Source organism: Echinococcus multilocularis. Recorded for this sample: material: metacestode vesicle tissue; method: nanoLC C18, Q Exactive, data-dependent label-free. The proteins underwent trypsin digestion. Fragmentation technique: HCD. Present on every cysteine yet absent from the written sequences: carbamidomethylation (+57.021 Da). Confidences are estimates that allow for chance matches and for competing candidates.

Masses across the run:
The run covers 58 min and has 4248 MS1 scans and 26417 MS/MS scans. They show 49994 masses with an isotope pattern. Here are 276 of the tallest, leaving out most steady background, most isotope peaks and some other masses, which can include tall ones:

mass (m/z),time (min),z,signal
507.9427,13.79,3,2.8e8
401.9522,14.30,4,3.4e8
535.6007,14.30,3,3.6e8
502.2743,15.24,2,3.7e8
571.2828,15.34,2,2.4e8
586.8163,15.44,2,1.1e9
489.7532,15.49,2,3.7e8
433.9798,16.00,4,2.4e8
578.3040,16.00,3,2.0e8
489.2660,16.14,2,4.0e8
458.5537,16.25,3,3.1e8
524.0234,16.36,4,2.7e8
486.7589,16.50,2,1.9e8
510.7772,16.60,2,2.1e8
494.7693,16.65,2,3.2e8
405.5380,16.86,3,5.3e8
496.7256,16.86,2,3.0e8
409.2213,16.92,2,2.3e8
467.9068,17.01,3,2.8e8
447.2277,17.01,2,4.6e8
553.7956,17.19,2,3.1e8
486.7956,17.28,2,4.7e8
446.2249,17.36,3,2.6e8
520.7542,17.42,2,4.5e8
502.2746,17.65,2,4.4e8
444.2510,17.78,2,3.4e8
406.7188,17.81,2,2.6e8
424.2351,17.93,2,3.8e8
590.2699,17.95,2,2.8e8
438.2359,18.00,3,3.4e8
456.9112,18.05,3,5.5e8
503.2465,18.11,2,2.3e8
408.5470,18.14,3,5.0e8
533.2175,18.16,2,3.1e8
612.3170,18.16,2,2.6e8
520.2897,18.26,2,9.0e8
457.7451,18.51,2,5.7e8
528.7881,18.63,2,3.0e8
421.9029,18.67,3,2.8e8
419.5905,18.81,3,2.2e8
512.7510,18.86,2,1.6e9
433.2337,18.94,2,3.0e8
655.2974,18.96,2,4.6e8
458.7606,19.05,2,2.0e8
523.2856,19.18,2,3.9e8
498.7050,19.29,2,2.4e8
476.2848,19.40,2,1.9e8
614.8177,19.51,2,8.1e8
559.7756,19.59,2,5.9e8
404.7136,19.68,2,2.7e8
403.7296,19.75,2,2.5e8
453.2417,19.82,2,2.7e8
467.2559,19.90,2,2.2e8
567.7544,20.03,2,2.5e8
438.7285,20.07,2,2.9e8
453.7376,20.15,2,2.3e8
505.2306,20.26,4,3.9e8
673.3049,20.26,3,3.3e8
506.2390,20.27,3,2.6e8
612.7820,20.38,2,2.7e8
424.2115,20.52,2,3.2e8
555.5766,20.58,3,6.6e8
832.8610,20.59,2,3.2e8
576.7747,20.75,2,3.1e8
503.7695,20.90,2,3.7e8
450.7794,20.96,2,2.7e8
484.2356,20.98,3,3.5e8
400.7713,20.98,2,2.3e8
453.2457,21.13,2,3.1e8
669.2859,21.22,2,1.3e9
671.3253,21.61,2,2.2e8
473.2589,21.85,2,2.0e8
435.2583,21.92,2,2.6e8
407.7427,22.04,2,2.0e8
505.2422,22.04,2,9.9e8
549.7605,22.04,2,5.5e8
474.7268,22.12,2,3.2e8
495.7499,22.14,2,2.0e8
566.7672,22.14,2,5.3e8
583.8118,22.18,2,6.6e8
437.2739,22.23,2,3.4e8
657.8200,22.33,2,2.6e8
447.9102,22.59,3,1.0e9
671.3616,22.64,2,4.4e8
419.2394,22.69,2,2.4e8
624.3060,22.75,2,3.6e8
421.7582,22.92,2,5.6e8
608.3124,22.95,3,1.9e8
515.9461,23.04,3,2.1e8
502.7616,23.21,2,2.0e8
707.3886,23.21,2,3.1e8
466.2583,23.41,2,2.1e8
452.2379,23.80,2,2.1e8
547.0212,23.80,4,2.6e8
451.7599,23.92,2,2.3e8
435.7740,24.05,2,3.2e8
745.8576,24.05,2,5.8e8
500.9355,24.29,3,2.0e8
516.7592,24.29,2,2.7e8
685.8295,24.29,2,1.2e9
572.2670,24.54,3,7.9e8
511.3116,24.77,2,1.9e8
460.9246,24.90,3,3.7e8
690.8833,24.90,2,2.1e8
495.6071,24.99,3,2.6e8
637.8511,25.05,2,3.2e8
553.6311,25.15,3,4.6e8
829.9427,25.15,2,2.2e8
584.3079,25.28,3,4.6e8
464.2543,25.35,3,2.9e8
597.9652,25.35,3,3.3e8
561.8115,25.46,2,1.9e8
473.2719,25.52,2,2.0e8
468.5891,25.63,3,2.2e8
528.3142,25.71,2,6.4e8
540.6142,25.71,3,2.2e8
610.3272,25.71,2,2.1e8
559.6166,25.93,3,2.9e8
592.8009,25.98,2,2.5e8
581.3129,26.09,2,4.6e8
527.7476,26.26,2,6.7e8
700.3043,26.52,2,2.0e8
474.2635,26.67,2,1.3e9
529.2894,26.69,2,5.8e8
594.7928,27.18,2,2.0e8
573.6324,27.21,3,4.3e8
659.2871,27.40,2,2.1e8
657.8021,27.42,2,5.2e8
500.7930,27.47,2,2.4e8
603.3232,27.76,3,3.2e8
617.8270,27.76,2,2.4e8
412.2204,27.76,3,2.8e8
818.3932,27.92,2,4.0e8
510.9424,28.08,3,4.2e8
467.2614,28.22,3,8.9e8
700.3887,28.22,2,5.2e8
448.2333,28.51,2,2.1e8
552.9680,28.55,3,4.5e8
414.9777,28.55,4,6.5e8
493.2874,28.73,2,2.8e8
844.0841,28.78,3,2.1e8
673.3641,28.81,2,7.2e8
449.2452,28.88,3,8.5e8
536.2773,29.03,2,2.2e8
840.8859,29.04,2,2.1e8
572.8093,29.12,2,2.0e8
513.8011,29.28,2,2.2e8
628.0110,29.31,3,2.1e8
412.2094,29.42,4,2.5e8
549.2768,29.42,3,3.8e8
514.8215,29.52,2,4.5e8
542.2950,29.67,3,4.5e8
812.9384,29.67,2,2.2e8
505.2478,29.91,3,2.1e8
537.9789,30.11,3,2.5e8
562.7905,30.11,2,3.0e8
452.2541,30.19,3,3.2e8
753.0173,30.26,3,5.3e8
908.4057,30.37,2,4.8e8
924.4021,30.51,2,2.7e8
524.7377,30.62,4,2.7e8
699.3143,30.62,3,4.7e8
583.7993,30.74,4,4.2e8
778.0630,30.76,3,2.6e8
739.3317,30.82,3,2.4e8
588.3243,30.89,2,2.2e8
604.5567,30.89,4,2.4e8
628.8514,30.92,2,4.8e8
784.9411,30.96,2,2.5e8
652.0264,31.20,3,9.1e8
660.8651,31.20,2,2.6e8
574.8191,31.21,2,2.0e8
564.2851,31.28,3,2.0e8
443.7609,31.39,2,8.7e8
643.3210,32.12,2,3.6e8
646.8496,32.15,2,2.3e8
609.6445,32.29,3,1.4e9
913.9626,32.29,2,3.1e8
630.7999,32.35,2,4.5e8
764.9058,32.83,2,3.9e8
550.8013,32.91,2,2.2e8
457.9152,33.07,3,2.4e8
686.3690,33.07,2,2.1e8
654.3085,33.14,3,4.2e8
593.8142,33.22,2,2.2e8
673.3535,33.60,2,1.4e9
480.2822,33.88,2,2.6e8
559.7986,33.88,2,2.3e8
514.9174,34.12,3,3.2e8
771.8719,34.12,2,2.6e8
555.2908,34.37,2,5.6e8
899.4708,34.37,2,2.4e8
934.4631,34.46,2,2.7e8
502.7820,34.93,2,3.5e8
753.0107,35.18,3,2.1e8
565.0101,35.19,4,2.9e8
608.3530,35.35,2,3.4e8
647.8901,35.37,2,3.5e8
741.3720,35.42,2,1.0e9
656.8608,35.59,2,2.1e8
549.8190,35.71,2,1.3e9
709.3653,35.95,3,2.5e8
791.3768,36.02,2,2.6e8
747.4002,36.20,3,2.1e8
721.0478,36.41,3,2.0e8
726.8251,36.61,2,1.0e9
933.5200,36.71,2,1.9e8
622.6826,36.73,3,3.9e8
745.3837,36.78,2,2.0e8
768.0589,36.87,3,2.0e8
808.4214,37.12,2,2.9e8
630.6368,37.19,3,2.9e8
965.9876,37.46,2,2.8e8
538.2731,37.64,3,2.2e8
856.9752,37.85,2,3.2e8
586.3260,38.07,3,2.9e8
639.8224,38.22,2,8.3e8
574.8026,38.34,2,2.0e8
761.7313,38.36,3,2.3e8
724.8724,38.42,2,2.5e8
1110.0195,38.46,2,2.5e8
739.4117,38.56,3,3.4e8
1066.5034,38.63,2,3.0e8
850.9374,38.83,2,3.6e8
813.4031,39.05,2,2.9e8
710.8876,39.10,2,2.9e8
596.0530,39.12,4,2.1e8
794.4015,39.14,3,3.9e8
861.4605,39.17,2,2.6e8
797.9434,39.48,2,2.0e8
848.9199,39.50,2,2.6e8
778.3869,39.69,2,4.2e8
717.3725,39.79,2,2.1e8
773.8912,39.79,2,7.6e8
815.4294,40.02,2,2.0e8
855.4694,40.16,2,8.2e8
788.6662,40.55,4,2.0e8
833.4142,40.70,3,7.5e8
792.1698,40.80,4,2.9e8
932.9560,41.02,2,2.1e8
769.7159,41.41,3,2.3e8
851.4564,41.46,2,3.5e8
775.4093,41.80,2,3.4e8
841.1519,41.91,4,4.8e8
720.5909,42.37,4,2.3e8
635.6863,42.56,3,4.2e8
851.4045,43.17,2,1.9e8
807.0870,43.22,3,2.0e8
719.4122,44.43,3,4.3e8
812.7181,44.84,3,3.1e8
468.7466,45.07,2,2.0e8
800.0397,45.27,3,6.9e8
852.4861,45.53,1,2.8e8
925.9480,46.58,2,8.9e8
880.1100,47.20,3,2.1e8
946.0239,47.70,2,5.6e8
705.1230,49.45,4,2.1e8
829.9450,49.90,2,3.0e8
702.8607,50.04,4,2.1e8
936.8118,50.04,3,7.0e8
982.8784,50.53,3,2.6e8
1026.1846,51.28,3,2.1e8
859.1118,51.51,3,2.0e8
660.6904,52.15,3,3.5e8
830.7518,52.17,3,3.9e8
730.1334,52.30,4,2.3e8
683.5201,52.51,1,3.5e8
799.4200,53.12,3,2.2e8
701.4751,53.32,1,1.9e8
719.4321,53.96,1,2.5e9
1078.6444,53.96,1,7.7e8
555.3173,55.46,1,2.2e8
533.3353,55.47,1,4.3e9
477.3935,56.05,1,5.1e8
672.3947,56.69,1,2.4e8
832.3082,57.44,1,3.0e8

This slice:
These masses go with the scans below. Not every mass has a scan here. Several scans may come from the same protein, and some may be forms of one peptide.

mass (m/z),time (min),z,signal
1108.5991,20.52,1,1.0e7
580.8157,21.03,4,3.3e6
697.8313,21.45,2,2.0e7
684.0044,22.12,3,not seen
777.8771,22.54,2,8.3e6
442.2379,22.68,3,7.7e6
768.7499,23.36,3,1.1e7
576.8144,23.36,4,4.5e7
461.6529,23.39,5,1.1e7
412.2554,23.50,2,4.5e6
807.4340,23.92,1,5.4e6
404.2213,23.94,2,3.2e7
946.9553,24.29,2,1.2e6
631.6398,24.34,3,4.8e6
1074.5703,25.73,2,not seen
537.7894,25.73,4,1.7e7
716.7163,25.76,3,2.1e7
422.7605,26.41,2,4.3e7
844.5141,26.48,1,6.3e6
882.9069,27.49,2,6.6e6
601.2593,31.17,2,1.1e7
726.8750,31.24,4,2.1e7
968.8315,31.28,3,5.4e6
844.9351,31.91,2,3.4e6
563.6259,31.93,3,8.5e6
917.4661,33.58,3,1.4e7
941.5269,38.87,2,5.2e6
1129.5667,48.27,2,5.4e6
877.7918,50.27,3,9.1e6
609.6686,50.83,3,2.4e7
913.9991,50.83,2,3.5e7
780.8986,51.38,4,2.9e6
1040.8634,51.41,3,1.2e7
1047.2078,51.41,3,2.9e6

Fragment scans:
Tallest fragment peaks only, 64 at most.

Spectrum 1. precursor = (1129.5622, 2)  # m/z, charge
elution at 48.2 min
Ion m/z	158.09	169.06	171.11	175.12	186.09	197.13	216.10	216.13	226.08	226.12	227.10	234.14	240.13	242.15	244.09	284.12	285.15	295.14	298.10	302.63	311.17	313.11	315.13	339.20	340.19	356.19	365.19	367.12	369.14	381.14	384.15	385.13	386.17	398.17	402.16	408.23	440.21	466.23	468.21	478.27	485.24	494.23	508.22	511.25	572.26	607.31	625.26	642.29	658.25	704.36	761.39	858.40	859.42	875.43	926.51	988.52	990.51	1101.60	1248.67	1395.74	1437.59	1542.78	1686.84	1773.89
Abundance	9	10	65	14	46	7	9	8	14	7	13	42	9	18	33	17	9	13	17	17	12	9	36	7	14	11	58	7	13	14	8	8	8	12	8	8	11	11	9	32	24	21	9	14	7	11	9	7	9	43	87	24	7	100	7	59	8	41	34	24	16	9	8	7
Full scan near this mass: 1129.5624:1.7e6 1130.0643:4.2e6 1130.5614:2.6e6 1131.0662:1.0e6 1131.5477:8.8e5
Peak annotations: 234.14 (y_2), 365.19 (y_3), 478.27 (y_4), 607.31 (y_5), 704.36 (y_6), 761.39 (y_7), 875.43 (y_8), 988.52 (y_9), 1101.60 (y_10), 1248.67 (y_11), 1395.74 (y_12), 1686.84 (y_15), 1773.89 (y_16), 171.11 (b_2), 242.15 (b_3), 356.19 (b_4), 485.24 (b_5), 572.26 (b_6), 216.13 (y_2-H2O), 858.40 (y_8-NH3), 468.21 (b_5-NH3), 158.09 (internal AN-CO), 186.09 (internal AN), 216.10 (internal NE-CO), 226.08 (internal NE-H2O), 227.10 (internal PE), 244.09 (internal NE), 284.12 (internal GPE), 285.15 (internal VAN), 295.14 (internal FF), 315.13 (internal ANE), 340.19 (internal PEI), 398.17 (internal NGPE), 402.16 (internal ANES), 408.23 (internal FFL)
Candidate sequences: {"AVANESGSFFFLINGPEIMSK": "secure"}

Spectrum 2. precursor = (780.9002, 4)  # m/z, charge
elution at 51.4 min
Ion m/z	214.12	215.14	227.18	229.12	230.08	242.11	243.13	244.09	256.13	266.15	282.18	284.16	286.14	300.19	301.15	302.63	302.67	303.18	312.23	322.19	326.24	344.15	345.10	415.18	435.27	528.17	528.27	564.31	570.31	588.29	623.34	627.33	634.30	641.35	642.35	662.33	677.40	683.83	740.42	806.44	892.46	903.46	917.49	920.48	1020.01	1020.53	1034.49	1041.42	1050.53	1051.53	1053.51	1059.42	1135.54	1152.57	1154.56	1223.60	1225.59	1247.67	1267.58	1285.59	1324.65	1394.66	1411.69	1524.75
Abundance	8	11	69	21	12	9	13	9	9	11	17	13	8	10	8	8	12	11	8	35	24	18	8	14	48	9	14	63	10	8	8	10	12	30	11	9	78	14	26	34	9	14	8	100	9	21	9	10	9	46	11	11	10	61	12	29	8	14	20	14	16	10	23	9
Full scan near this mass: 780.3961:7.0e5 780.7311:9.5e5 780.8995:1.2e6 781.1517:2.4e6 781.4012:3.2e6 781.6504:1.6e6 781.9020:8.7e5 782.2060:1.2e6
Peak annotations: 322.19 (y_2), 435.27 (y_3), 564.31 (y_4), 677.40 (y_5), 806.44 (y_6), 920.48 (y_7), 1051.53 (y_8), 1152.57 (y_9), 1223.60 (y_10), 1324.65 (y_11), 1411.69 (y_12), 227.18 (b_2), 326.24 (b_3), 570.31 (b_5), 641.35 (b_6), 740.42 (b_7), 1285.59 (b_12), 903.46 (y_7-NH3), 1034.49 (y_8-NH3), 1135.54 (y_9-NH3), 1394.66 (y_12-NH3), 623.34 (b_6-H2O), 1267.58 (b_12-H2O), 214.12 (internal VN), 215.14 (internal EL-CO), 229.12 (internal VE), 230.08 (internal ND), 243.13 (internal EL), 244.09 (internal NE), 282.18 (internal SVI-H2O), 286.14 (internal DAV), 300.19 (internal SVI), 312.23 (internal VIV), 344.15 (internal VED), 345.10 (internal NDD), 415.18 (internal VEDA)
Candidate sequences: {"LIVEDAVNDDNSVIVLSTATMNELELFR": "secure"}

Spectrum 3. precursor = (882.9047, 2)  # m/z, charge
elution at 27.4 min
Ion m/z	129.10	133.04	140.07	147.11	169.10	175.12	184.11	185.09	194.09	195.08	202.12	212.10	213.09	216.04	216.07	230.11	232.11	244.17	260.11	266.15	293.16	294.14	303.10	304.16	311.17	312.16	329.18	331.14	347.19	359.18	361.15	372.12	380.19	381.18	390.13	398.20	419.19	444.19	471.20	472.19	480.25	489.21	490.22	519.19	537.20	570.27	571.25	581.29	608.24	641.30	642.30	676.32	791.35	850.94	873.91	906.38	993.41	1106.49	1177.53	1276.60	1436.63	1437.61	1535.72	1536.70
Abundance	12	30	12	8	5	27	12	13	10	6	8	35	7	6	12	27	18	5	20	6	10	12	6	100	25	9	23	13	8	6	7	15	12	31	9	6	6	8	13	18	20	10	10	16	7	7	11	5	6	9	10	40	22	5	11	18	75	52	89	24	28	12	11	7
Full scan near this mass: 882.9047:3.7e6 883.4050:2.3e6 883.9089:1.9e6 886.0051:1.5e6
Peak annotations: 175.12 (y_1), 304.16 (y_2), 419.19 (y_3), 490.22 (y_4), 676.32 (y_6), 791.35 (y_7), 906.38 (y_8), 993.41 (y_9), 1106.49 (y_10), 1177.53 (y_11), 1276.60 (y_12), 1436.63 (y_13), 230.11 (b_2), 329.18 (b_3), 489.21 (b_4), 212.10 (b_2-H2O), 213.09 (b_2-NH3), 311.17 (b_3-H2O), 312.16 (b_3-NH3), 471.20 (b_4-H2O), 472.19 (b_4-NH3), 570.27 (b_5-H2O), 571.25 (b_5-NH3), 641.30 (b_6-H2O), 642.30 (b_6-NH3), 202.12 (a_2), 873.91 (precursor-H2O²⁺), 232.11 (internal VC-CO), 260.11 (internal VC), 331.14 (internal CVA), 359.18 (internal VCV), 361.15 (internal TVC), 133.04 (Imm-C(cam))
Candidate sequences: {"QTVCVALSDDSVADER": "secure"}

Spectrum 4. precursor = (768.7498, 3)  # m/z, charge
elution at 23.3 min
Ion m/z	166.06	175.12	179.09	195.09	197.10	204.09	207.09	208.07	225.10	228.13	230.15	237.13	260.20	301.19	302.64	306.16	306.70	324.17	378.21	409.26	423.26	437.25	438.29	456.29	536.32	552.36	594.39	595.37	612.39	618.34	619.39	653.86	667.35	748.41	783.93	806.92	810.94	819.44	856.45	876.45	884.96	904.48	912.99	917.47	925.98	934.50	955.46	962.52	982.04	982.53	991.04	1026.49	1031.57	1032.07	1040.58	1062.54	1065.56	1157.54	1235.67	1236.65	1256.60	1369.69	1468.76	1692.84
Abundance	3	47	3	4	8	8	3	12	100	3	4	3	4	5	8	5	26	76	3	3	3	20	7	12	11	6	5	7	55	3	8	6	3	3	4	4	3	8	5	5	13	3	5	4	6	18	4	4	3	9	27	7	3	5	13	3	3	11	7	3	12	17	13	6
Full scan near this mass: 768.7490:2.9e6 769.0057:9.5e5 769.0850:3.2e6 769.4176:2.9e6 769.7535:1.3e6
Peak annotations: 175.12 (y_1), 612.39 (y_5), 306.70 (y_5²⁺), 748.41 (y_13²⁺), 783.93 (y_14²⁺), 819.44 (y_15²⁺), 884.96 (y_16²⁺), 934.50 (y_17²⁺), 991.04 (y_18²⁺), 1040.58 (y_19²⁺), 225.10 (b_2), 324.17 (b_3), 437.25 (b_4), 536.32 (b_5), 667.35 (b_6), 1692.84 (b_16), 1065.56 (b_20²⁺), 595.37 (y_5-NH3), 876.45 (y_16-NH3²⁺), 925.98 (y_17-NH3²⁺), 982.04 (y_18-H2O²⁺), 982.53 (y_18-NH3²⁺), 1031.57 (y_19-H2O²⁺), 1032.07 (y_19-NH3²⁺), 207.09 (b_2-H2O), 306.16 (b_3-H2O), 197.10 (a_2), 409.26 (a_4), 237.13 (internal HV)
Candidate sequences: {"SHVIVMAATNRPNSVDPALRR": "probable"}

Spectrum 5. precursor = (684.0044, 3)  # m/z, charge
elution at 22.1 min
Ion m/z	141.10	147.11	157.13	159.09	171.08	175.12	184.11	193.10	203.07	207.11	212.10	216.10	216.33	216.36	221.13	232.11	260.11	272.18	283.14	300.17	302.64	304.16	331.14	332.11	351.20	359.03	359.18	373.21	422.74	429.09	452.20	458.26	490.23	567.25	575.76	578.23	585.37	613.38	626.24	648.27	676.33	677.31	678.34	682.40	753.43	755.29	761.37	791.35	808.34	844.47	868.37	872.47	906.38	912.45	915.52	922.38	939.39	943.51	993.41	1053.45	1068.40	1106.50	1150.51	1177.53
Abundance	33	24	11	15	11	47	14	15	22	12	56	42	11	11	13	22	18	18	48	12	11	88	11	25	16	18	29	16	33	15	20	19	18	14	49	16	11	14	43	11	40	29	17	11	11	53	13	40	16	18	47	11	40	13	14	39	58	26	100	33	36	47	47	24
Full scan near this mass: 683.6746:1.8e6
Peak annotations: 175.12 (y_1), 304.16 (y_2), 490.23 (y_4), 676.33 (y_6), 791.35 (y_7), 906.38 (y_8), 993.41 (y_9), 1106.50 (y_10), 1177.53 (y_11), 613.38 (b_5), 872.47 (b_7), 943.51 (b_8), 678.34 (b_12-H2O²⁺), 915.52 (a_8), 331.14 (internal CVA)
Candidate sequences: {"RKQTVCVALSDDSVADER with an M+1 precursor": "secure"}

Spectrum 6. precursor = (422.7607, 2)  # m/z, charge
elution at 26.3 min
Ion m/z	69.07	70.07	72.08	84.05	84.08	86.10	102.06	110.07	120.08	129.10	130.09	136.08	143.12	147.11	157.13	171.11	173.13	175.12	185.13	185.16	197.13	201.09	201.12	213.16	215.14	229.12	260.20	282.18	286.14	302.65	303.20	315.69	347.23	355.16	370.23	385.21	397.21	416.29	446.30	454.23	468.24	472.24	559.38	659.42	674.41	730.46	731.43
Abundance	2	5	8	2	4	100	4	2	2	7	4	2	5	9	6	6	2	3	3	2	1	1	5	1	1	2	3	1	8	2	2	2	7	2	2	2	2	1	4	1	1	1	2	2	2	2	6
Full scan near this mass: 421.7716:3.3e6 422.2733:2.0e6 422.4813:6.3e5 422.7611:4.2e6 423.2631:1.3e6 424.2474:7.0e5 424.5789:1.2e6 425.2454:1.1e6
Peak annotations: 147.11 (y_1), 260.20 (y_2), 347.23 (y_3), 446.30 (y_4), 559.38 (y_5), 674.41 (y_6), 731.43 (y_7), 171.11 (b_2), 286.14 (b_3), 129.10 (y_1-H2O), 130.09 (y_1-NH3), 215.14 (y_4-NH3²⁺), 143.12 (a_2), 173.13 (internal SI-CO), 185.16 (internal IV-CO), 201.12 (internal SI), 213.16 (internal IV), 229.12 (internal DI), 385.21 (internal GDIV), 72.08 (Imm-V), 84.08 (Imm-K-NH3), 86.10 (Imm-L/I)
Candidate sequences: {"LGDIVSIK": "secure"}

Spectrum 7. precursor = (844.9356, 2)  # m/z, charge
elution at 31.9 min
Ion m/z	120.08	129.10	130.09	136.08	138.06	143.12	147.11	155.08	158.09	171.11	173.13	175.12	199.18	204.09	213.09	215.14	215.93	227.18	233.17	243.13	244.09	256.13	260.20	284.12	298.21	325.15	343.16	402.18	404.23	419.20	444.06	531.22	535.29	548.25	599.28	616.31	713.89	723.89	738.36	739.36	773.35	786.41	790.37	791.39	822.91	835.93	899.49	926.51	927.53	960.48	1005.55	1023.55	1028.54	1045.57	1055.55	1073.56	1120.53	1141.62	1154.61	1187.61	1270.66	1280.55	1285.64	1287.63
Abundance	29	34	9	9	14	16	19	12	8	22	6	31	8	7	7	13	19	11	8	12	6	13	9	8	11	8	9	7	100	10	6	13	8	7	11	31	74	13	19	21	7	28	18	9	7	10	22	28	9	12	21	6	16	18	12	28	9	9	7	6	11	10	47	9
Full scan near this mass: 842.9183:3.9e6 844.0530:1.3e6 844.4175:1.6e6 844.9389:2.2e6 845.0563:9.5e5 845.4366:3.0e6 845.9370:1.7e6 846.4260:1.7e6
Peak annotations: 175.12 (y_1), 404.23 (y_4), 616.31 (y_6), 786.41 (y_8), 899.49 (y_9), 1028.54 (y_10), 1141.62 (y_11), 1270.66 (y_12), 713.89 (y_13²⁺), 419.20 (b_3), 548.25 (b_4), 790.37 (b_6), 960.48 (b_8), 1073.56 (b_9), 1285.64 (b_11), 158.09 (y_1-NH3), 599.28 (y_6-NH3), 402.18 (b_3-NH3), 531.22 (b_4-NH3), 773.35 (b_6-NH3), 1055.55 (b_9-H2O), 1045.57 (a_9), 835.93 (precursor-H2O²⁺), 143.12 (internal IG-CO), 171.11 (internal IG), 213.09 (internal PD), 215.14 (internal EI-CO), 243.13 (internal EI), 284.12 (internal PDA), 120.08 (Imm-F)
Candidate sequences: {"FDREIEIGIPDATGR": "secure"}

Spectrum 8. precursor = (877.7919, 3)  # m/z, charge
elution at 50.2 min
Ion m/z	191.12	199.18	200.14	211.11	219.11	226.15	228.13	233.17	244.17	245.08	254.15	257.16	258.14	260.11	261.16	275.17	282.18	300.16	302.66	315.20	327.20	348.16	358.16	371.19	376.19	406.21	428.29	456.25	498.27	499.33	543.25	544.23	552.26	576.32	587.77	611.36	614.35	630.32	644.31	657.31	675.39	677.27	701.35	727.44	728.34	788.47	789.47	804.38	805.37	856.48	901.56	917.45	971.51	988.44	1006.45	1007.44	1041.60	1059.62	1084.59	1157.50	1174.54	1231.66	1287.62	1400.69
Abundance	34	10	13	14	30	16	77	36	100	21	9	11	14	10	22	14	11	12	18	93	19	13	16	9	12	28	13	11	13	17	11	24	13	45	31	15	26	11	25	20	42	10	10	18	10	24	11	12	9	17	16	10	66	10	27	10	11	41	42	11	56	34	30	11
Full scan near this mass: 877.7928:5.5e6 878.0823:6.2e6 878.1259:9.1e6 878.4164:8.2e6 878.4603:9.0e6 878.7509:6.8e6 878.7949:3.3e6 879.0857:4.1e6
Peak annotations: 244.17 (y_2), 315.20 (y_3), 428.29 (y_4), 499.33 (y_5), 614.35 (y_6), 727.44 (y_7), 856.48 (y_8), 971.51 (y_9), 1084.59 (y_10), 1231.66 (y_11), 219.11 (b_2), 348.16 (b_3), 677.27 (b_6), 805.37 (b_7), 1006.45 (b_9), 552.26 (b_10²⁺), 1174.54 (b_11), 587.77 (b_11²⁺), 1287.62 (b_12), 644.31 (b_12²⁺), 1400.69 (b_13), 226.15 (y_2-H2O), 988.44 (b_9-H2O), 543.25 (b_10-H2O²⁺), 1157.50 (b_11-NH3), 191.12 (a_2), 233.17 (internal IF-CO), 245.08 (internal DE), 258.14 (internal EK), 261.16 (internal IF), 282.18 (internal PAI), 300.16 (internal LDA), 358.16 (internal IDE), 371.19 (internal DAIA), 376.19 (internal FID)
Candidate sequences: {"AFEEAEKNSPAIIFIDELDAIAPK": "secure"}
Likely co-fragmented peptide: VQVEDADDDDDENLGTLIVGLMQK, charge 3, m/z 878.08; its peaks: 228.13 (b_2), 275.17 (y_2), 327.20 (b_3), 406.21 (y_3), 456.25 (b_4), 576.32 (y_5), 675.39 (y_6), 788.47 (y_7), 901.56 (y_8), 1059.62 (y_10)

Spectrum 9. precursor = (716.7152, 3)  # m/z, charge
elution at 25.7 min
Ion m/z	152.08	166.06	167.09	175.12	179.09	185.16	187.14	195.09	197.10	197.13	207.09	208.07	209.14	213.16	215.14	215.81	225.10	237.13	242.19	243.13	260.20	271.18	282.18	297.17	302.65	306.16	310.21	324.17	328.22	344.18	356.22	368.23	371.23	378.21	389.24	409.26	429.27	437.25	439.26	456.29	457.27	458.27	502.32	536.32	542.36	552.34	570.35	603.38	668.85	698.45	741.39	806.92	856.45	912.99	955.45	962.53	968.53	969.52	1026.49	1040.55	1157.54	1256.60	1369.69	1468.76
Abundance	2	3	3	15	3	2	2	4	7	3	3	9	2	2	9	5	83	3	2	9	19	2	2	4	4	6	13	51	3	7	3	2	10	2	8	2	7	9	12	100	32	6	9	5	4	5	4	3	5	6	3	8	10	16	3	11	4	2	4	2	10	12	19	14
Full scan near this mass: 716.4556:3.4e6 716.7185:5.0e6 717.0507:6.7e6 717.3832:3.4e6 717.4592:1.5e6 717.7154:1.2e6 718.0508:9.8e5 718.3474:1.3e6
Relative to scan 4, this peptide measures about 156.10 Da lighter. Recurring here: scan 4's b_2, b_3, b_4, b_5 and y_1. Shifted by that mass, divided by the ion's charge: scan 4's y_5 to 456.29 (y_4 here), y_15²⁺ to 741.39 (y_14²⁺ here), y_16²⁺ to 806.92 (y_15²⁺ here), y_17²⁺ to 856.45 (y_16²⁺ here), y_18²⁺ to 912.99 (y_17²⁺ here).
Peak annotations: 175.12 (y_1), 456.29 (y_4), 741.39 (y_14²⁺), 806.92 (y_15²⁺), 856.45 (y_16²⁺), 912.99 (y_17²⁺), 962.53 (y_18²⁺), 225.10 (b_2), 324.17 (b_3), 437.25 (b_4), 536.32 (b_5), 271.18 (y_2-NH3), 207.09 (b_2-H2O), 306.16 (b_3-H2O), 197.10 (a_2), 409.26 (a_4), 185.16 (internal VI-CO), 209.14 (internal HV-CO), 213.16 (internal VI), 237.13 (internal HV), 282.18 (internal PAL)
Candidate sequences: {"SHVIVMAATNRPNSVDPALR": "probable"}

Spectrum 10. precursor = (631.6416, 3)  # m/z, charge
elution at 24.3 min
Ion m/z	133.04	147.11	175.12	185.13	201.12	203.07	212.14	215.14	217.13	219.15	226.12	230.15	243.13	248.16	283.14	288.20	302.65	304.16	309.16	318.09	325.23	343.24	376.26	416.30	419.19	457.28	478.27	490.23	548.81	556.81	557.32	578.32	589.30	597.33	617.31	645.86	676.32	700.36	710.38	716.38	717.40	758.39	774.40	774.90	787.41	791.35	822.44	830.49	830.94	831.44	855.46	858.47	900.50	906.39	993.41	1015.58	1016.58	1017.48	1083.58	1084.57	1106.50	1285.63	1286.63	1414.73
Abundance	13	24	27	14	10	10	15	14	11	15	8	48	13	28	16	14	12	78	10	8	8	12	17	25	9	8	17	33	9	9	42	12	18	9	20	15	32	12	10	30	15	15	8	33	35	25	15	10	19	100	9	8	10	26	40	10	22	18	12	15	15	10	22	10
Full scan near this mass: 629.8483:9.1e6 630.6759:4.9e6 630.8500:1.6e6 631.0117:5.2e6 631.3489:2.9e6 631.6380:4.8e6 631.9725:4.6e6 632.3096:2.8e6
Compared with scan 3, this peptide measures about 128.11 Da heavier. Recurring here: that scan's y_2, y_3, y_4, y_6, y_7, y_8, y_9 and y_10. Shifted by that mass: that scan's b_3 to 457.28 (b_4 here), b_4 to 617.31 (b_5 here).
Peak annotations: 175.12 (y_1), 304.16 (y_2), 419.19 (y_3), 490.23 (y_4), 589.30 (y_5), 676.32 (y_6), 791.35 (y_7), 906.39 (y_8), 993.41 (y_9), 1106.50 (y_10), 457.28 (b_4), 617.31 (b_5), 309.16 (b_5²⁺), 716.38 (b_6), 787.41 (b_7), 900.50 (b_8), 318.09 (internal SDD), 133.04 (Imm-C(cam))
Candidate sequences: {"KQTVCVALSDDSVADER": "secure"}

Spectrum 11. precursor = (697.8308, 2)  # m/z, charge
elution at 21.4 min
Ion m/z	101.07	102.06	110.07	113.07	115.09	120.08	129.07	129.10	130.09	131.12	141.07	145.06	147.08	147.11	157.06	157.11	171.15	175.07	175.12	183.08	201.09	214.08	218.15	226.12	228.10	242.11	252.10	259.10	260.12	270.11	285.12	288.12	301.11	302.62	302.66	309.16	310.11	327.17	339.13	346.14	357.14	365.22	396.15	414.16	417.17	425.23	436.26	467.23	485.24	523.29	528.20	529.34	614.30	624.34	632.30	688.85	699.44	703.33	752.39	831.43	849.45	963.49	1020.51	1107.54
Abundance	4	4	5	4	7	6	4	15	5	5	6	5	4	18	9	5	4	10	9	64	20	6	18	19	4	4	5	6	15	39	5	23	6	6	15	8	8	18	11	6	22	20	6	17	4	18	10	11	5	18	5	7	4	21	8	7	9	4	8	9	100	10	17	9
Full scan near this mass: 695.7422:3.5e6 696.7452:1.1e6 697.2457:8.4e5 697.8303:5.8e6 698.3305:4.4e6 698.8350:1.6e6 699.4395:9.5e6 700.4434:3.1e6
Peak annotations: 147.11 (y_1), 218.15 (y_2), 365.22 (y_3), 436.26 (y_4), 523.29 (y_5), 624.34 (y_6), 752.39 (y_7), 849.45 (y_8), 425.23 (y_8²⁺), 963.49 (y_9), 1020.51 (y_10), 1107.54 (y_11), 201.09 (b_2), 288.12 (b_3), 129.10 (y_1-H2O), 130.09 (y_1-NH3), 831.43 (y_8-H2O), 183.08 (b_2-H2O), 270.11 (b_3-H2O), 357.14 (b_4-H2O), 414.16 (b_5-H2O), 528.20 (b_6-H2O), 102.06 (a_1), 260.12 (a_3), 145.06 (internal SG), 147.08 (internal SS-CO), 157.06 (internal SS-H2O), 175.07 (internal SS), 226.12 (internal PQ), 259.10 (internal SGN), 309.16 (internal PQT-H2O), 327.17 (internal PQT), 346.14 (internal SSGN), 485.24 (internal PQTSA), 632.30 (internal PQTSAF), 101.07 (Imm-Q), 120.08 (Imm-F)
Candidate sequences: {"[Acetyl]-SASSGNPQTSAFAK": "secure"}

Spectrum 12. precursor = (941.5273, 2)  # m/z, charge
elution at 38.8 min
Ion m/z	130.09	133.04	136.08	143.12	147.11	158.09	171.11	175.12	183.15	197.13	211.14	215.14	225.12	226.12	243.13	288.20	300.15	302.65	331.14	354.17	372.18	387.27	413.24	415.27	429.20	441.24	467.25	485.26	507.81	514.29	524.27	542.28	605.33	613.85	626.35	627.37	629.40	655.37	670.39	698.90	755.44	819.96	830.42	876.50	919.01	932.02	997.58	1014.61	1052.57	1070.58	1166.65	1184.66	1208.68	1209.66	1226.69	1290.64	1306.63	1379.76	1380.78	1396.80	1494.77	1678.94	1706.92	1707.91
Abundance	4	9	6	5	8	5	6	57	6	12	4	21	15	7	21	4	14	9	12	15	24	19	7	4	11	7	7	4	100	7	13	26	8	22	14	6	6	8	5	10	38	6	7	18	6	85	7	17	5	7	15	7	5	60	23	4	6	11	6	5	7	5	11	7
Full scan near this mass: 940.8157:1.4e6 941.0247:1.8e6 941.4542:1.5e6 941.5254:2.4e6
Peak annotations: 175.12 (y_1), 288.20 (y_2), 387.27 (y_3), 629.40 (y_5), 1014.61 (y_9), 507.81 (y_9²⁺), 1226.69 (y_11), 613.85 (y_11²⁺), 670.39 (y_12²⁺), 1396.80 (y_13), 698.90 (y_13²⁺), 755.44 (y_14²⁺), 819.96 (y_15²⁺), 876.50 (y_16²⁺), 243.13 (b_2), 372.18 (b_3), 485.26 (b_4), 542.28 (b_5), 655.37 (b_6), 1494.77 (b_14), 1706.92 (b_16), 158.09 (y_1-NH3), 997.58 (y_9-NH3), 1208.68 (y_11-H2O), 1209.66 (y_11-NH3), 605.33 (y_11-NH3²⁺), 1379.76 (y_13-NH3), 225.12 (b_2-H2O), 354.17 (b_3-H2O), 467.25 (b_4-H2O), 524.27 (b_5-H2O), 215.14 (a_2), 514.29 (a_5), 627.37 (a_6), 1678.94 (a_16), 932.02 (precursor-H2O²⁺), 143.12 (internal IG-CO), 171.11 (internal IG), 183.15 (internal IP-CO), 211.14 (internal IP), 300.15 (internal EIG), 413.24 (internal IEIG)
Candidate sequences: {"EIEIGIPDATGRLEVLR with an M+1 precursor": "secure"}

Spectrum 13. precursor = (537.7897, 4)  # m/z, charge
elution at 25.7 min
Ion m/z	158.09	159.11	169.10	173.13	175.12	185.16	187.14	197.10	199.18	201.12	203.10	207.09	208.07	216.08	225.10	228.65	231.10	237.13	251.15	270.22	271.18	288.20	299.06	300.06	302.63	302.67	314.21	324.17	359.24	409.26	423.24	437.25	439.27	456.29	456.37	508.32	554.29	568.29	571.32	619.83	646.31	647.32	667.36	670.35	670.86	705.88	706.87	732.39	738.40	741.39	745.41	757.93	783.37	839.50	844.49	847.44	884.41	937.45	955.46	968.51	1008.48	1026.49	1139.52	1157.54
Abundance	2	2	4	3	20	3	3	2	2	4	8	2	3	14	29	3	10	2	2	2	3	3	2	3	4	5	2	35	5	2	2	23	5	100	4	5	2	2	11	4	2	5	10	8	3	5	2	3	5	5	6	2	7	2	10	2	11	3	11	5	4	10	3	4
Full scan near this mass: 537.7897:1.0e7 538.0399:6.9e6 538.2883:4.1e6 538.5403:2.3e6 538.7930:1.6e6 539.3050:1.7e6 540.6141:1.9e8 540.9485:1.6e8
The same neutral mass as scan 9, at another charge and at about the same time. The peaks in common include that scan's b_2, b_3, b_4, y_1, y_4 and y_14²⁺.
Peak annotations: 175.12 (y_1), 288.20 (y_2), 359.24 (y_3), 456.29 (y_4), 228.65 (y_4²⁺), 571.32 (y_5), 968.51 (y_9), 619.83 (y_11²⁺), 670.35 (y_12²⁺), 705.88 (y_13²⁺), 741.39 (y_14²⁺), 225.10 (b_2), 324.17 (b_3), 437.25 (b_4), 667.36 (b_6), 738.40 (b_7), 158.09 (y_1-NH3), 271.18 (y_2-NH3), 439.27 (y_4-NH3), 554.29 (y_5-NH3), 732.39 (y_14-H2O²⁺), 847.44 (y_16-H2O²⁺), 207.09 (b_2-H2O), 197.10 (a_2), 409.26 (a_4), 169.10 (internal PA), 237.13 (internal HV)
Candidate sequences: {"SHVIVMAATNRPNSVDPALR": "secure"}

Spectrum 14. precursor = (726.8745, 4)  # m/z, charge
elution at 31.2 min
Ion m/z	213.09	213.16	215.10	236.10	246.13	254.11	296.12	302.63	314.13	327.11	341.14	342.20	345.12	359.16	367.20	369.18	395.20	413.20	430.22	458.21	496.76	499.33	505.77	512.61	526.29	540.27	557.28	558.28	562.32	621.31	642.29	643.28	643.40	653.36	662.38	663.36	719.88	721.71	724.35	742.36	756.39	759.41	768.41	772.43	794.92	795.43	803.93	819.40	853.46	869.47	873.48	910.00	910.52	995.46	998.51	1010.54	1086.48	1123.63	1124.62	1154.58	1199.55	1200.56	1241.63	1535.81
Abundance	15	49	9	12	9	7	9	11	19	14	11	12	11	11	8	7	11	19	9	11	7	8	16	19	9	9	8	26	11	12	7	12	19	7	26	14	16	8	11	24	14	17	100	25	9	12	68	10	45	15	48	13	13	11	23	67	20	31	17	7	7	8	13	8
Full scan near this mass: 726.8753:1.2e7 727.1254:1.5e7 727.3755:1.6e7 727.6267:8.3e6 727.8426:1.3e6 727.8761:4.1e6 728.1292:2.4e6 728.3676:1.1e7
Peak annotations: 499.33 (y_4), 772.43 (y_7), 873.48 (y_8), 1010.54 (y_9), 505.77 (y_9²⁺), 1123.63 (y_10), 562.32 (y_10²⁺), 662.38 (y_12²⁺), 719.88 (y_13²⁺), 1535.81 (y_14), 768.41 (y_14²⁺), 512.61 (y_14³⁺), 803.93 (y_15²⁺), 853.46 (y_16²⁺), 910.00 (y_17²⁺), 721.71 (y_20³⁺), 213.16 (b_2), 342.20 (b_3), 558.28 (b_5), 742.36 (b_7), 1086.48 (b_10), 1199.55 (b_11), 496.76 (y_9-H2O²⁺), 653.36 (y_12-H2O²⁺), 759.41 (y_14-H2O²⁺), 794.92 (y_15-H2O²⁺), 795.43 (y_15-NH3²⁺), 540.27 (b_5-H2O), 724.35 (b_7-H2O), 213.09 (internal DP), 296.12 (internal TDP-H2O), 314.13 (internal TDP), 327.11 (internal PSC-H2O), 345.12 (internal PSC), 369.18 (internal PSPS), 413.20 (internal PDTV), 458.21 (internal PSCI), 526.29 (internal PDTVI), 557.28 (internal PSCIV), 642.29 (internal PSPSCI), 1200.56 (b_11 13C)
Candidate sequences: {"VIETDPSPSCIVAPDTVIHTEGSPVKR": "secure"}

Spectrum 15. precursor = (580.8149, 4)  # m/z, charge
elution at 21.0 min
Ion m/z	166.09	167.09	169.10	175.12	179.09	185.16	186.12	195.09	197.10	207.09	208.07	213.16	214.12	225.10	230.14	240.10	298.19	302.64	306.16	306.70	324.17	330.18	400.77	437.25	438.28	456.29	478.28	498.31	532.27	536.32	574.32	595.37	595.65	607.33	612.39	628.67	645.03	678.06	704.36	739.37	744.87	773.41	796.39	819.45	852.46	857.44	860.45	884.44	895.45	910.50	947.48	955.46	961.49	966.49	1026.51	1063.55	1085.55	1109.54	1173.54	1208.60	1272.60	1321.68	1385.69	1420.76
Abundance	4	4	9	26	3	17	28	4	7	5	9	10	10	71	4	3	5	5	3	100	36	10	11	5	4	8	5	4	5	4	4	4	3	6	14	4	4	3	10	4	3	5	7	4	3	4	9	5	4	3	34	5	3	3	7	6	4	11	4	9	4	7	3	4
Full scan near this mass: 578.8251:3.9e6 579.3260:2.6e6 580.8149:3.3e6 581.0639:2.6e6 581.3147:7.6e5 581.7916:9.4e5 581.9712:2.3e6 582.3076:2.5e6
Relative to scan 4, the neutral mass is about 16.00 Da heavier. The peaks in common include scan 4's b_2, b_3, b_4, b_5, y_1, y_5, y_5²⁺ and y_15²⁺.
Peak annotations: 175.12 (y_1), 612.39 (y_5), 306.70 (y_5²⁺), 819.45 (y_15²⁺), 595.65 (y_16³⁺), 628.67 (y_17³⁺), 225.10 (b_2), 324.17 (b_3), 437.25 (b_4), 536.32 (b_5), 704.36 (b_13²⁺), 498.31 (y_4-NH3), 595.37 (y_5-NH3), 298.19 (y_5-NH3²⁺), 884.44 (y_16-NH3²⁺), 207.09 (b_2-H2O), 306.16 (b_3-H2O), 739.37 (b_14-NH3²⁺), 197.10 (a_2), 169.10 (internal PA), 185.16 (internal VI-CO), 213.16 (internal VI), 438.28 (internal PALR)
Candidate sequences: {"SHVIVM[Oxidation]AATNRPNSVDPALRR": "probable"}

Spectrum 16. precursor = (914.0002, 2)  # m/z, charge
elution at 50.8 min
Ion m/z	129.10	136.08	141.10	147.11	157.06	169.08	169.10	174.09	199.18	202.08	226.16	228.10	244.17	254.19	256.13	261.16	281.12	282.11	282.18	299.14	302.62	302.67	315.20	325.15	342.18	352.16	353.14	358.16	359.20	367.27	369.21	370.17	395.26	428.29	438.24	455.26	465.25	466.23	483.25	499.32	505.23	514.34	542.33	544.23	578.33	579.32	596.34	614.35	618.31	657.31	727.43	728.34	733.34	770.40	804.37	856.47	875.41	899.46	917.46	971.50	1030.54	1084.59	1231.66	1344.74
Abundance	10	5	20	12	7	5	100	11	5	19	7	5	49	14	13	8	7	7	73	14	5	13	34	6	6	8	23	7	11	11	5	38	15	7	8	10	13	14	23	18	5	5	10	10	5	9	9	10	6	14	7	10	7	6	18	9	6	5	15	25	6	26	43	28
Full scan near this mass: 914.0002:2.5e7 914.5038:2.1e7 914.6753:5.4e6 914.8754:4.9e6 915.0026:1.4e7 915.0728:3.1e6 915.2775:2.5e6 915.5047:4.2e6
Compared with scan 8, the neutral mass is about 804.37 Da lighter. The peaks in common include that scan's y_3, y_4, y_5, y_6, y_7, y_8, y_10 and y_11. Shifted by that mass: that scan's b_9 to 202.08 (b_2 here), b_11 to 370.17 (b_4 here), b_12 to 483.25 (b_5 here).
Peak annotations: 147.11 (y_1), 244.17 (y_2), 315.20 (y_3), 428.29 (y_4), 499.32 (y_5), 614.35 (y_6), 727.43 (y_7), 856.47 (y_8), 1084.59 (y_10), 1231.66 (y_11), 1344.74 (y_12), 202.08 (b_2), 299.14 (b_3), 370.17 (b_4), 483.25 (b_5), 596.34 (b_6), 129.10 (y_1-H2O), 226.16 (y_2-H2O), 281.12 (b_3-H2O), 282.11 (b_3-NH3), 352.16 (b_4-H2O), 353.14 (b_4-NH3), 465.25 (b_5-H2O), 466.23 (b_5-NH3), 578.33 (b_6-H2O), 579.32 (b_6-NH3), 174.09 (a_2), 342.18 (a_4), 455.26 (a_5), 141.10 (internal PA-CO), 169.10 (internal PA), 256.13 (internal SPA), 261.16 (internal IF), 282.18 (internal PAI), 358.16 (internal IDE), 369.21 (internal SPAI), 395.26 (internal PAII), 505.23 (internal FIDE), 542.33 (internal PAIIF)
Candidate sequences: {"NSPAIIFIDELDAIAPK": "secure"}

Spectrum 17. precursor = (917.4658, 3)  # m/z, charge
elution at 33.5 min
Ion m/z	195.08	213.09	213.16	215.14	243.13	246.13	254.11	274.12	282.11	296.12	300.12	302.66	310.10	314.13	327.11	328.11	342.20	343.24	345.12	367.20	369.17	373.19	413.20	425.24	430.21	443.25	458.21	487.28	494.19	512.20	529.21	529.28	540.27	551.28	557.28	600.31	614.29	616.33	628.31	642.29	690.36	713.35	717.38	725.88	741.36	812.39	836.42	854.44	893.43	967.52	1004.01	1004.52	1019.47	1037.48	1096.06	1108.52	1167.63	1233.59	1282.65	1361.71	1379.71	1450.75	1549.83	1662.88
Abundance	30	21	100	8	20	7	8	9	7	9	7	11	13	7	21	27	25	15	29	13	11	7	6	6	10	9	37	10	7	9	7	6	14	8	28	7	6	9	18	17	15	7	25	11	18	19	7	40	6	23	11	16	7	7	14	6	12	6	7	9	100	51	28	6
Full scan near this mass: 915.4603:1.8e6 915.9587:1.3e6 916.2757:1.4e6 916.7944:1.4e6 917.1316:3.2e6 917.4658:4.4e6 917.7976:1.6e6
Peak annotations: 343.24 (y_3), 487.28 (y_5), 616.33 (y_6), 717.38 (y_7), 854.44 (y_8), 967.52 (y_9), 1167.63 (y_11), 1282.65 (y_12), 1379.71 (y_13), 690.36 (y_13²⁺), 1450.75 (y_14), 725.88 (y_14²⁺), 1549.83 (y_15), 1662.88 (y_16), 1004.01 (y_19²⁺), 1096.06 (y_21²⁺), 213.16 (b_2), 342.20 (b_3), 443.25 (b_4), 836.42 (y_8-H2O), 1361.71 (y_13-H2O), 425.24 (b_4-H2O), 540.27 (b_5-H2O), 213.09 (internal DP), 215.14 (internal IE-CO), 243.13 (internal IE), 246.13 (internal CI-CO), 274.12 (internal CI), 282.11 (internal DPS-H2O), 296.12 (internal TDP-H2O), 300.12 (internal DPS), 314.13 (internal TDP), 327.11 (internal PSC-H2O), 345.12 (internal PSC), 369.17 (internal PSPS), 373.19 (internal CIV), 413.20 (internal PDTV), 458.21 (internal PSCI), 529.21 (internal PSPSC), 557.28 (internal PSCIV), 628.31 (internal PSCIVA), 642.29 (internal PSPSCI), 1004.52 (y_19²⁺ 13C)
Candidate sequences: {"VIETDPSPSCIVAPDTVIHTEGSPVK with an M+2 precursor": "secure"}

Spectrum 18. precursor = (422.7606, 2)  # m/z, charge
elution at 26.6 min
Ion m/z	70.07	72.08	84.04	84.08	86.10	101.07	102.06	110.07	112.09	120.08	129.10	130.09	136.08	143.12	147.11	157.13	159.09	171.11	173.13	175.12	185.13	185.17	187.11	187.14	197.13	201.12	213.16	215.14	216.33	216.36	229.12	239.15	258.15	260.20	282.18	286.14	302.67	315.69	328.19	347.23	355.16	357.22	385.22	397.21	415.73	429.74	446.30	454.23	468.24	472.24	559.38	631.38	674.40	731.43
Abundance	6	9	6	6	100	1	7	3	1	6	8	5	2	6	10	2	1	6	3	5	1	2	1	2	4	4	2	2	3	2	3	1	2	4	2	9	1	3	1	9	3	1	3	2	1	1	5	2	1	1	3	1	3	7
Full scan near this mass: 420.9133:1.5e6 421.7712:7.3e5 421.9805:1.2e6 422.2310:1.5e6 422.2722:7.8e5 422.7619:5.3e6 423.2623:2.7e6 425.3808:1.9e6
The same precursor as scan 6 and at about the same time. Recurring here: scan 6's b_3, y_1, y_2, y_3, y_4, y_5, y_6 and y_7.
Peak annotations: 147.11 (y_1), 260.20 (y_2), 347.23 (y_3), 446.30 (y_4), 559.38 (y_5), 674.40 (y_6), 731.43 (y_7), 171.11 (b_2), 286.14 (b_3), 129.10 (y_1-H2O), 130.09 (y_1-NH3), 215.14 (y_4-NH3²⁺), 357.22 (y_7-H2O²⁺), 143.12 (a_2), 258.15 (a_3), 173.13 (internal SI-CO), 185.17 (internal IV-CO), 187.11 (internal VS), 201.12 (internal SI), 213.16 (internal IV), 229.12 (internal DI), 328.19 (internal DIV), 72.08 (Imm-V), 84.08 (Imm-K-NH3), 86.10 (Imm-L/I)
Candidate sequences: {"LGDIVSIK": "secure"}

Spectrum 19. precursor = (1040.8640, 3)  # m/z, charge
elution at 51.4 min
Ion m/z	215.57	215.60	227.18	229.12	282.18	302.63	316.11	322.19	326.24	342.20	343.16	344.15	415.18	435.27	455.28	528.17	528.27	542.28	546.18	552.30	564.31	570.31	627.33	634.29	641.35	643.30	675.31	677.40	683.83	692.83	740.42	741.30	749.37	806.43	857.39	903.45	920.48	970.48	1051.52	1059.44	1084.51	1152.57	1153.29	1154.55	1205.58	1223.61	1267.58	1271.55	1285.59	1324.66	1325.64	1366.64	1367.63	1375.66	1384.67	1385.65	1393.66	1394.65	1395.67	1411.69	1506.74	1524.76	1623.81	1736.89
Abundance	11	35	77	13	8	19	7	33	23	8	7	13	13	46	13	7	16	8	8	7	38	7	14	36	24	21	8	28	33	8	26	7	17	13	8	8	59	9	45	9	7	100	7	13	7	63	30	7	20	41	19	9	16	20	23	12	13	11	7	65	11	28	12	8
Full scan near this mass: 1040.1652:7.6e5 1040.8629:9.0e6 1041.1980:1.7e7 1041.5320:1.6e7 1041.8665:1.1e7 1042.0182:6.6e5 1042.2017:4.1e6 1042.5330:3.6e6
The same neutral mass as scan 2, in a different charge state and at about the same time. Recurring here: scan 2's y_5, y_6, y_7, y_8, y_9, y_10, y_11 and y_12.
Peak annotations: 322.19 (y_2), 435.27 (y_3), 564.31 (y_4), 677.40 (y_5), 806.43 (y_6), 920.48 (y_7), 1051.52 (y_8), 1152.57 (y_9), 1223.61 (y_10), 1324.66 (y_11), 1411.69 (y_12), 1524.76 (y_13), 227.18 (b_2), 326.24 (b_3), 455.28 (b_4), 570.31 (b_5), 641.35 (b_6), 740.42 (b_7), 1084.51 (b_10), 1285.59 (b_12), 1384.67 (b_13), 903.45 (y_7-NH3), 1205.58 (y_10-H2O), 1393.66 (y_12-H2O), 1394.65 (y_12-NH3), 552.30 (b_5-H2O), 1267.58 (b_12-H2O), 1366.64 (b_13-H2O), 1367.63 (b_13-NH3), 229.12 (internal VE), 316.11 (internal EDA), 342.20 (internal IVE), 344.15 (internal VED), 415.18 (internal VEDA)
Candidate sequences: {"LIVEDAVNDDNSVIVLSTATMNELELFR": "secure"}

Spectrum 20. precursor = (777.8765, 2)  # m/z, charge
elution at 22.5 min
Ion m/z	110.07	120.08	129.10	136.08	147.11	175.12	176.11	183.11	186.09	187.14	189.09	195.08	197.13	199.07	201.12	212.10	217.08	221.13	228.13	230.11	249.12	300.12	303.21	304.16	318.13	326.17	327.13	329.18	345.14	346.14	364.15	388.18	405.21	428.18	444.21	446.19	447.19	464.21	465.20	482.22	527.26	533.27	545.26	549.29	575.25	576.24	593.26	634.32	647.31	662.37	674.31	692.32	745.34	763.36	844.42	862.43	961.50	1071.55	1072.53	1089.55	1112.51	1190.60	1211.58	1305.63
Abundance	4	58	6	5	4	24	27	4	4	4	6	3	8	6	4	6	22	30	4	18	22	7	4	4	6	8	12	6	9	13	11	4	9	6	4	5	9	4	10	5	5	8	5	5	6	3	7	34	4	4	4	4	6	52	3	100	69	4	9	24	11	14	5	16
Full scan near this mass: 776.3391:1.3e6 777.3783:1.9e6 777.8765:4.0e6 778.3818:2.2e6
Peak annotations: 175.12 (y_1), 304.16 (y_2), 405.21 (y_3), 533.27 (y_4), 634.32 (y_5), 763.36 (y_6), 862.43 (y_7), 961.50 (y_8), 1089.55 (y_9), 1190.60 (y_10), 1305.63 (y_11), 249.12 (b_2), 364.15 (b_3), 465.20 (b_4), 593.26 (b_5), 388.18 (y_3-NH3), 745.34 (y_6-H2O), 844.42 (y_7-H2O), 1071.55 (y_9-H2O), 1072.53 (y_9-NH3), 346.14 (b_3-H2O), 447.19 (b_4-H2O), 575.25 (b_5-H2O), 674.31 (b_6-H2O), 221.13 (a_2), 189.09 (internal TD-CO), 199.07 (internal TD-H2O), 212.10 (internal TQ-H2O), 217.08 (internal TD), 228.13 (internal QV), 230.11 (internal TQ), 300.12 (internal TDT-H2O), 318.13 (internal TDT), 327.13 (internal DTQ-H2O), 329.18 (internal TQV), 345.14 (internal DTQ), 446.19 (internal TDTQ), 120.08 (Imm-F)
Candidate sequences: {"FTDTQVVETQTER with an M+1 precursor": "probable"}

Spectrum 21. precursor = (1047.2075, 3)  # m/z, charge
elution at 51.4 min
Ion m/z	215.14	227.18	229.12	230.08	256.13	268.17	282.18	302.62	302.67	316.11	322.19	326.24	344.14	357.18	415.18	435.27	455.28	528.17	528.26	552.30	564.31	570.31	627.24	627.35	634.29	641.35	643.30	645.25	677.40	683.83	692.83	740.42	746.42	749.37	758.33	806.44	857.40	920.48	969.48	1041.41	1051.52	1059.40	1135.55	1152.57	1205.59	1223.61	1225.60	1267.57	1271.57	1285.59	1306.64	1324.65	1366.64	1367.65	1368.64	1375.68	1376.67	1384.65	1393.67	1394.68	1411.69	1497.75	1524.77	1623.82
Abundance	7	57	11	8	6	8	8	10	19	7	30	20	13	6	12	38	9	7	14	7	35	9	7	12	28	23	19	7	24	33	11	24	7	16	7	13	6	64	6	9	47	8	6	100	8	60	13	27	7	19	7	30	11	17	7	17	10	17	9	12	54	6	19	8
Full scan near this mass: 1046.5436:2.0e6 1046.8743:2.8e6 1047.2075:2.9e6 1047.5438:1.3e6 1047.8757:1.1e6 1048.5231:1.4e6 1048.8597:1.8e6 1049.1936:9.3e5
Peak annotations: 322.19 (y_2), 435.27 (y_3), 564.31 (y_4), 677.40 (y_5), 806.44 (y_6), 920.48 (y_7), 227.18 (b_2), 326.24 (b_3), 455.28 (b_4), 570.31 (b_5), 641.35 (b_6), 740.42 (b_7), 1285.59 (b_12), 1384.65 (b_13), 1497.75 (b_14), 552.30 (b_5-H2O), 1267.57 (b_12-H2O), 1366.64 (b_13-H2O), 316.11 (internal EDA), 344.14 (internal VED), 357.18 (internal NEL), 415.18 (internal VEDA), 1367.65 (b_13-H2O 13C)
Candidate sequences: {"LIVEDAVNDDNSVIVLSTATM[Oxidation]NELELFR with an M+3 precursor": "probable"}

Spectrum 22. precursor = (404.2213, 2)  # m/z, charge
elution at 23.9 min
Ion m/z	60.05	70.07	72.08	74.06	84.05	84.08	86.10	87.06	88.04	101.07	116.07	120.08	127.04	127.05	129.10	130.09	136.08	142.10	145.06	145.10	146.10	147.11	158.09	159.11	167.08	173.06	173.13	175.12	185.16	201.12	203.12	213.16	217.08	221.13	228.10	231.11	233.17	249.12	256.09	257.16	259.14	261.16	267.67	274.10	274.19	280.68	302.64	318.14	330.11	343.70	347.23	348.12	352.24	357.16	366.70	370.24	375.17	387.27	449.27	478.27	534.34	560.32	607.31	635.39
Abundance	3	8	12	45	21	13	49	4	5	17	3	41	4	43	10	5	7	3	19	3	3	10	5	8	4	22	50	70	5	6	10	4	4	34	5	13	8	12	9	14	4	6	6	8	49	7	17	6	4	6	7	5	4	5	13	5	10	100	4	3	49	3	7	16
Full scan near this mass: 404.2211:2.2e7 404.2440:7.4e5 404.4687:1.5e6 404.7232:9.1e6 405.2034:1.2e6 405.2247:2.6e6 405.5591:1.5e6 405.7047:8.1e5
Peak annotations: 175.12 (y_1), 274.19 (y_2), 387.27 (y_3), 534.34 (y_4), 267.67 (y_4²⁺), 635.39 (y_5), 173.06 (b_2), 274.10 (b_3), 158.09 (y_1-NH3), 257.16 (y_2-NH3), 370.24 (y_3-NH3), 366.70 (y_6-H2O²⁺), 256.09 (b_3-H2O), 145.06 (a_2), 185.16 (internal LV-CO), 213.16 (internal LV), 217.08 (internal DT), 221.13 (internal TF-CO), 231.11 (internal TF-H2O), 233.17 (internal FL-CO), 249.12 (internal TF), 261.16 (internal FL), 72.08 (Imm-V), 74.06 (Imm-T), 86.10 (Imm-L/I), 88.04 (Imm-D), 120.08 (Imm-F)
Candidate sequences: {"GDTFLVR": "secure"}

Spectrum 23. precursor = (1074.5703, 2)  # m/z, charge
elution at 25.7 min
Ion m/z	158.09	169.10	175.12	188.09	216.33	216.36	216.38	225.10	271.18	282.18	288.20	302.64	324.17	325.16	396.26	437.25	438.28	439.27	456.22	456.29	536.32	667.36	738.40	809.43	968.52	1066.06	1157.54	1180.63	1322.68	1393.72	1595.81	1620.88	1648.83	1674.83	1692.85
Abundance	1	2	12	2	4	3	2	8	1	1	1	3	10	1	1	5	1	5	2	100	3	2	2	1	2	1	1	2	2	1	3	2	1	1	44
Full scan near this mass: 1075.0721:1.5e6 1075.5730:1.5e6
The same neutral mass as scan 9, in a different charge state and at about the same time. Shared peaks include that scan's b_2, b_3, b_4, b_5, y_1 and y_4.
Peak annotations: 175.12 (y_1), 288.20 (y_2), 456.29 (y_4), 968.52 (y_9), 225.10 (b_2), 324.17 (b_3), 437.25 (b_4), 536.32 (b_5), 667.36 (b_6), 738.40 (b_7), 809.43 (b_8), 1180.63 (b_11), 1692.85 (b_16), 158.09 (y_1-NH3), 271.18 (y_2-NH3), 439.27 (y_4-NH3), 1322.68 (y_12-NH3), 1393.72 (y_13-NH3), 1674.83 (b_16-H2O), 1066.06 (precursor-NH3²⁺), 169.10 (internal PA), 282.18 (internal PAL)
Candidate sequences: {"SHVIVMAATNRPNSVDPALR": "secure"}

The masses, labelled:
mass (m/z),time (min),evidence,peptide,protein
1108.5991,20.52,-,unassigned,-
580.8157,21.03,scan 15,SHVIVM[Oxidation]AATNRPNSVDPALRR,vesicle-fusing ATPase (A0A068XZ47)
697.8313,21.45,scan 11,[Acetyl]-SASSGNPQTSAFAK,vesicle-fusing ATPase (A0A068XZ47)
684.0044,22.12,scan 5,RKQTVCVALSDDSVADER with an M+1 precursor,vesicle-fusing ATPase (A0A068XZ47)
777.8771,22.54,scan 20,FTDTQVVETQTER with an M+1 precursor,Expressed conserved protein (A0A068Y567)
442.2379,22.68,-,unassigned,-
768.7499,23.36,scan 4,SHVIVMAATNRPNSVDPALRR,vesicle-fusing ATPase (A0A068XZ47)
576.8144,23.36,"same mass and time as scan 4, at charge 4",SHVIVMAATNRPNSVDPALRR,vesicle-fusing ATPase (A0A068XZ47)
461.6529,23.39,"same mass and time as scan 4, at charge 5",SHVIVMAATNRPNSVDPALRR,vesicle-fusing ATPase (A0A068XZ47)
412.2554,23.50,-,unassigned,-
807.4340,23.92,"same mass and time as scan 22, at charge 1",GDTFLVR,vesicle-fusing ATPase (A0A068XZ47)
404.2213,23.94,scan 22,GDTFLVR,vesicle-fusing ATPase (A0A068XZ47)
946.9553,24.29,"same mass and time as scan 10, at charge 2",KQTVCVALSDDSVADER,vesicle-fusing ATPase (A0A068XZ47)
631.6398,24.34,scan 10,KQTVCVALSDDSVADER,vesicle-fusing ATPase (A0A068XZ47)
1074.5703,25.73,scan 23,SHVIVMAATNRPNSVDPALR,vesicle-fusing ATPase (A0A068XZ47)
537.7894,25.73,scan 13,SHVIVMAATNRPNSVDPALR,vesicle-fusing ATPase (A0A068XZ47)
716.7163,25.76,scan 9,SHVIVMAATNRPNSVDPALR,vesicle-fusing ATPase (A0A068XZ47)
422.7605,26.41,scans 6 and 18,LGDIVSIK,vesicle-fusing ATPase (A0A068XZ47)
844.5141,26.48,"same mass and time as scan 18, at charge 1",LGDIVSIK,vesicle-fusing ATPase (A0A068XZ47)
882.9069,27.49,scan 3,QTVCVALSDDSVADER,vesicle-fusing ATPase (A0A068XZ47)
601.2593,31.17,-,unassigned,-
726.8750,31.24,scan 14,VIETDPSPSCIVAPDTVIHTEGSPVKR,vesicle-fusing ATPase (A0A068XZ47)
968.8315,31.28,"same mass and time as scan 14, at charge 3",VIETDPSPSCIVAPDTVIHTEGSPVKR,vesicle-fusing ATPase (A0A068XZ47)
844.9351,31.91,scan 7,FDREIEIGIPDATGR,vesicle-fusing ATPase (A0A068XZ47)
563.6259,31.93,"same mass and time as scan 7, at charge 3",FDREIEIGIPDATGR,vesicle-fusing ATPase (A0A068XZ47)
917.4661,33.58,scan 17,VIETDPSPSCIVAPDTVIHTEGSPVK with an M+2 precursor,vesicle-fusing ATPase (A0A068XZ47)
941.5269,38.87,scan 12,EIEIGIPDATGRLEVLR with an M+1 precursor,vesicle-fusing ATPase (A0A068XZ47)
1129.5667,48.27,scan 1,AVANESGSFFFLINGPEIMSK,vesicle-fusing ATPase (A0A068XZ47)
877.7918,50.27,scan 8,AFEEAEKNSPAIIFIDELDAIAPK,vesicle-fusing ATPase (A0A068XZ47)
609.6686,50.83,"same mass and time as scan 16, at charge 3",NSPAIIFIDELDAIAPK,vesicle-fusing ATPase (A0A068XZ47)
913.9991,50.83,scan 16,NSPAIIFIDELDAIAPK,vesicle-fusing ATPase (A0A068XZ47)
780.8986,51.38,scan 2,LIVEDAVNDDNSVIVLSTATMNELELFR,vesicle-fusing ATPase (A0A068XZ47)
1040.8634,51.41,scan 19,LIVEDAVNDDNSVIVLSTATMNELELFR,vesicle-fusing ATPase (A0A068XZ47)
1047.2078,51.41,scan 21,LIVEDAVNDDNSVIVLSTATM[Oxidation]NELELFR with an M+3 precursor,vesicle-fusing ATPase (A0A068XZ47)

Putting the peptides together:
- Scans 1, 2, 3, 4, 5, 6, 7, 8, 9, 10, 11, 12, 13, 14, 15, 16, 17, 18, 19, 21, 22 and 23: 16 peptides of vesicle-fusing ATPase (EmuJ_000471600, A0A068XZ47). These scans cover residues 2-15, 21-48, 59-76, 91-98, 144-150, 160-186, 250-270, 282-305, 332-352 and 356-375 of its 796 residues.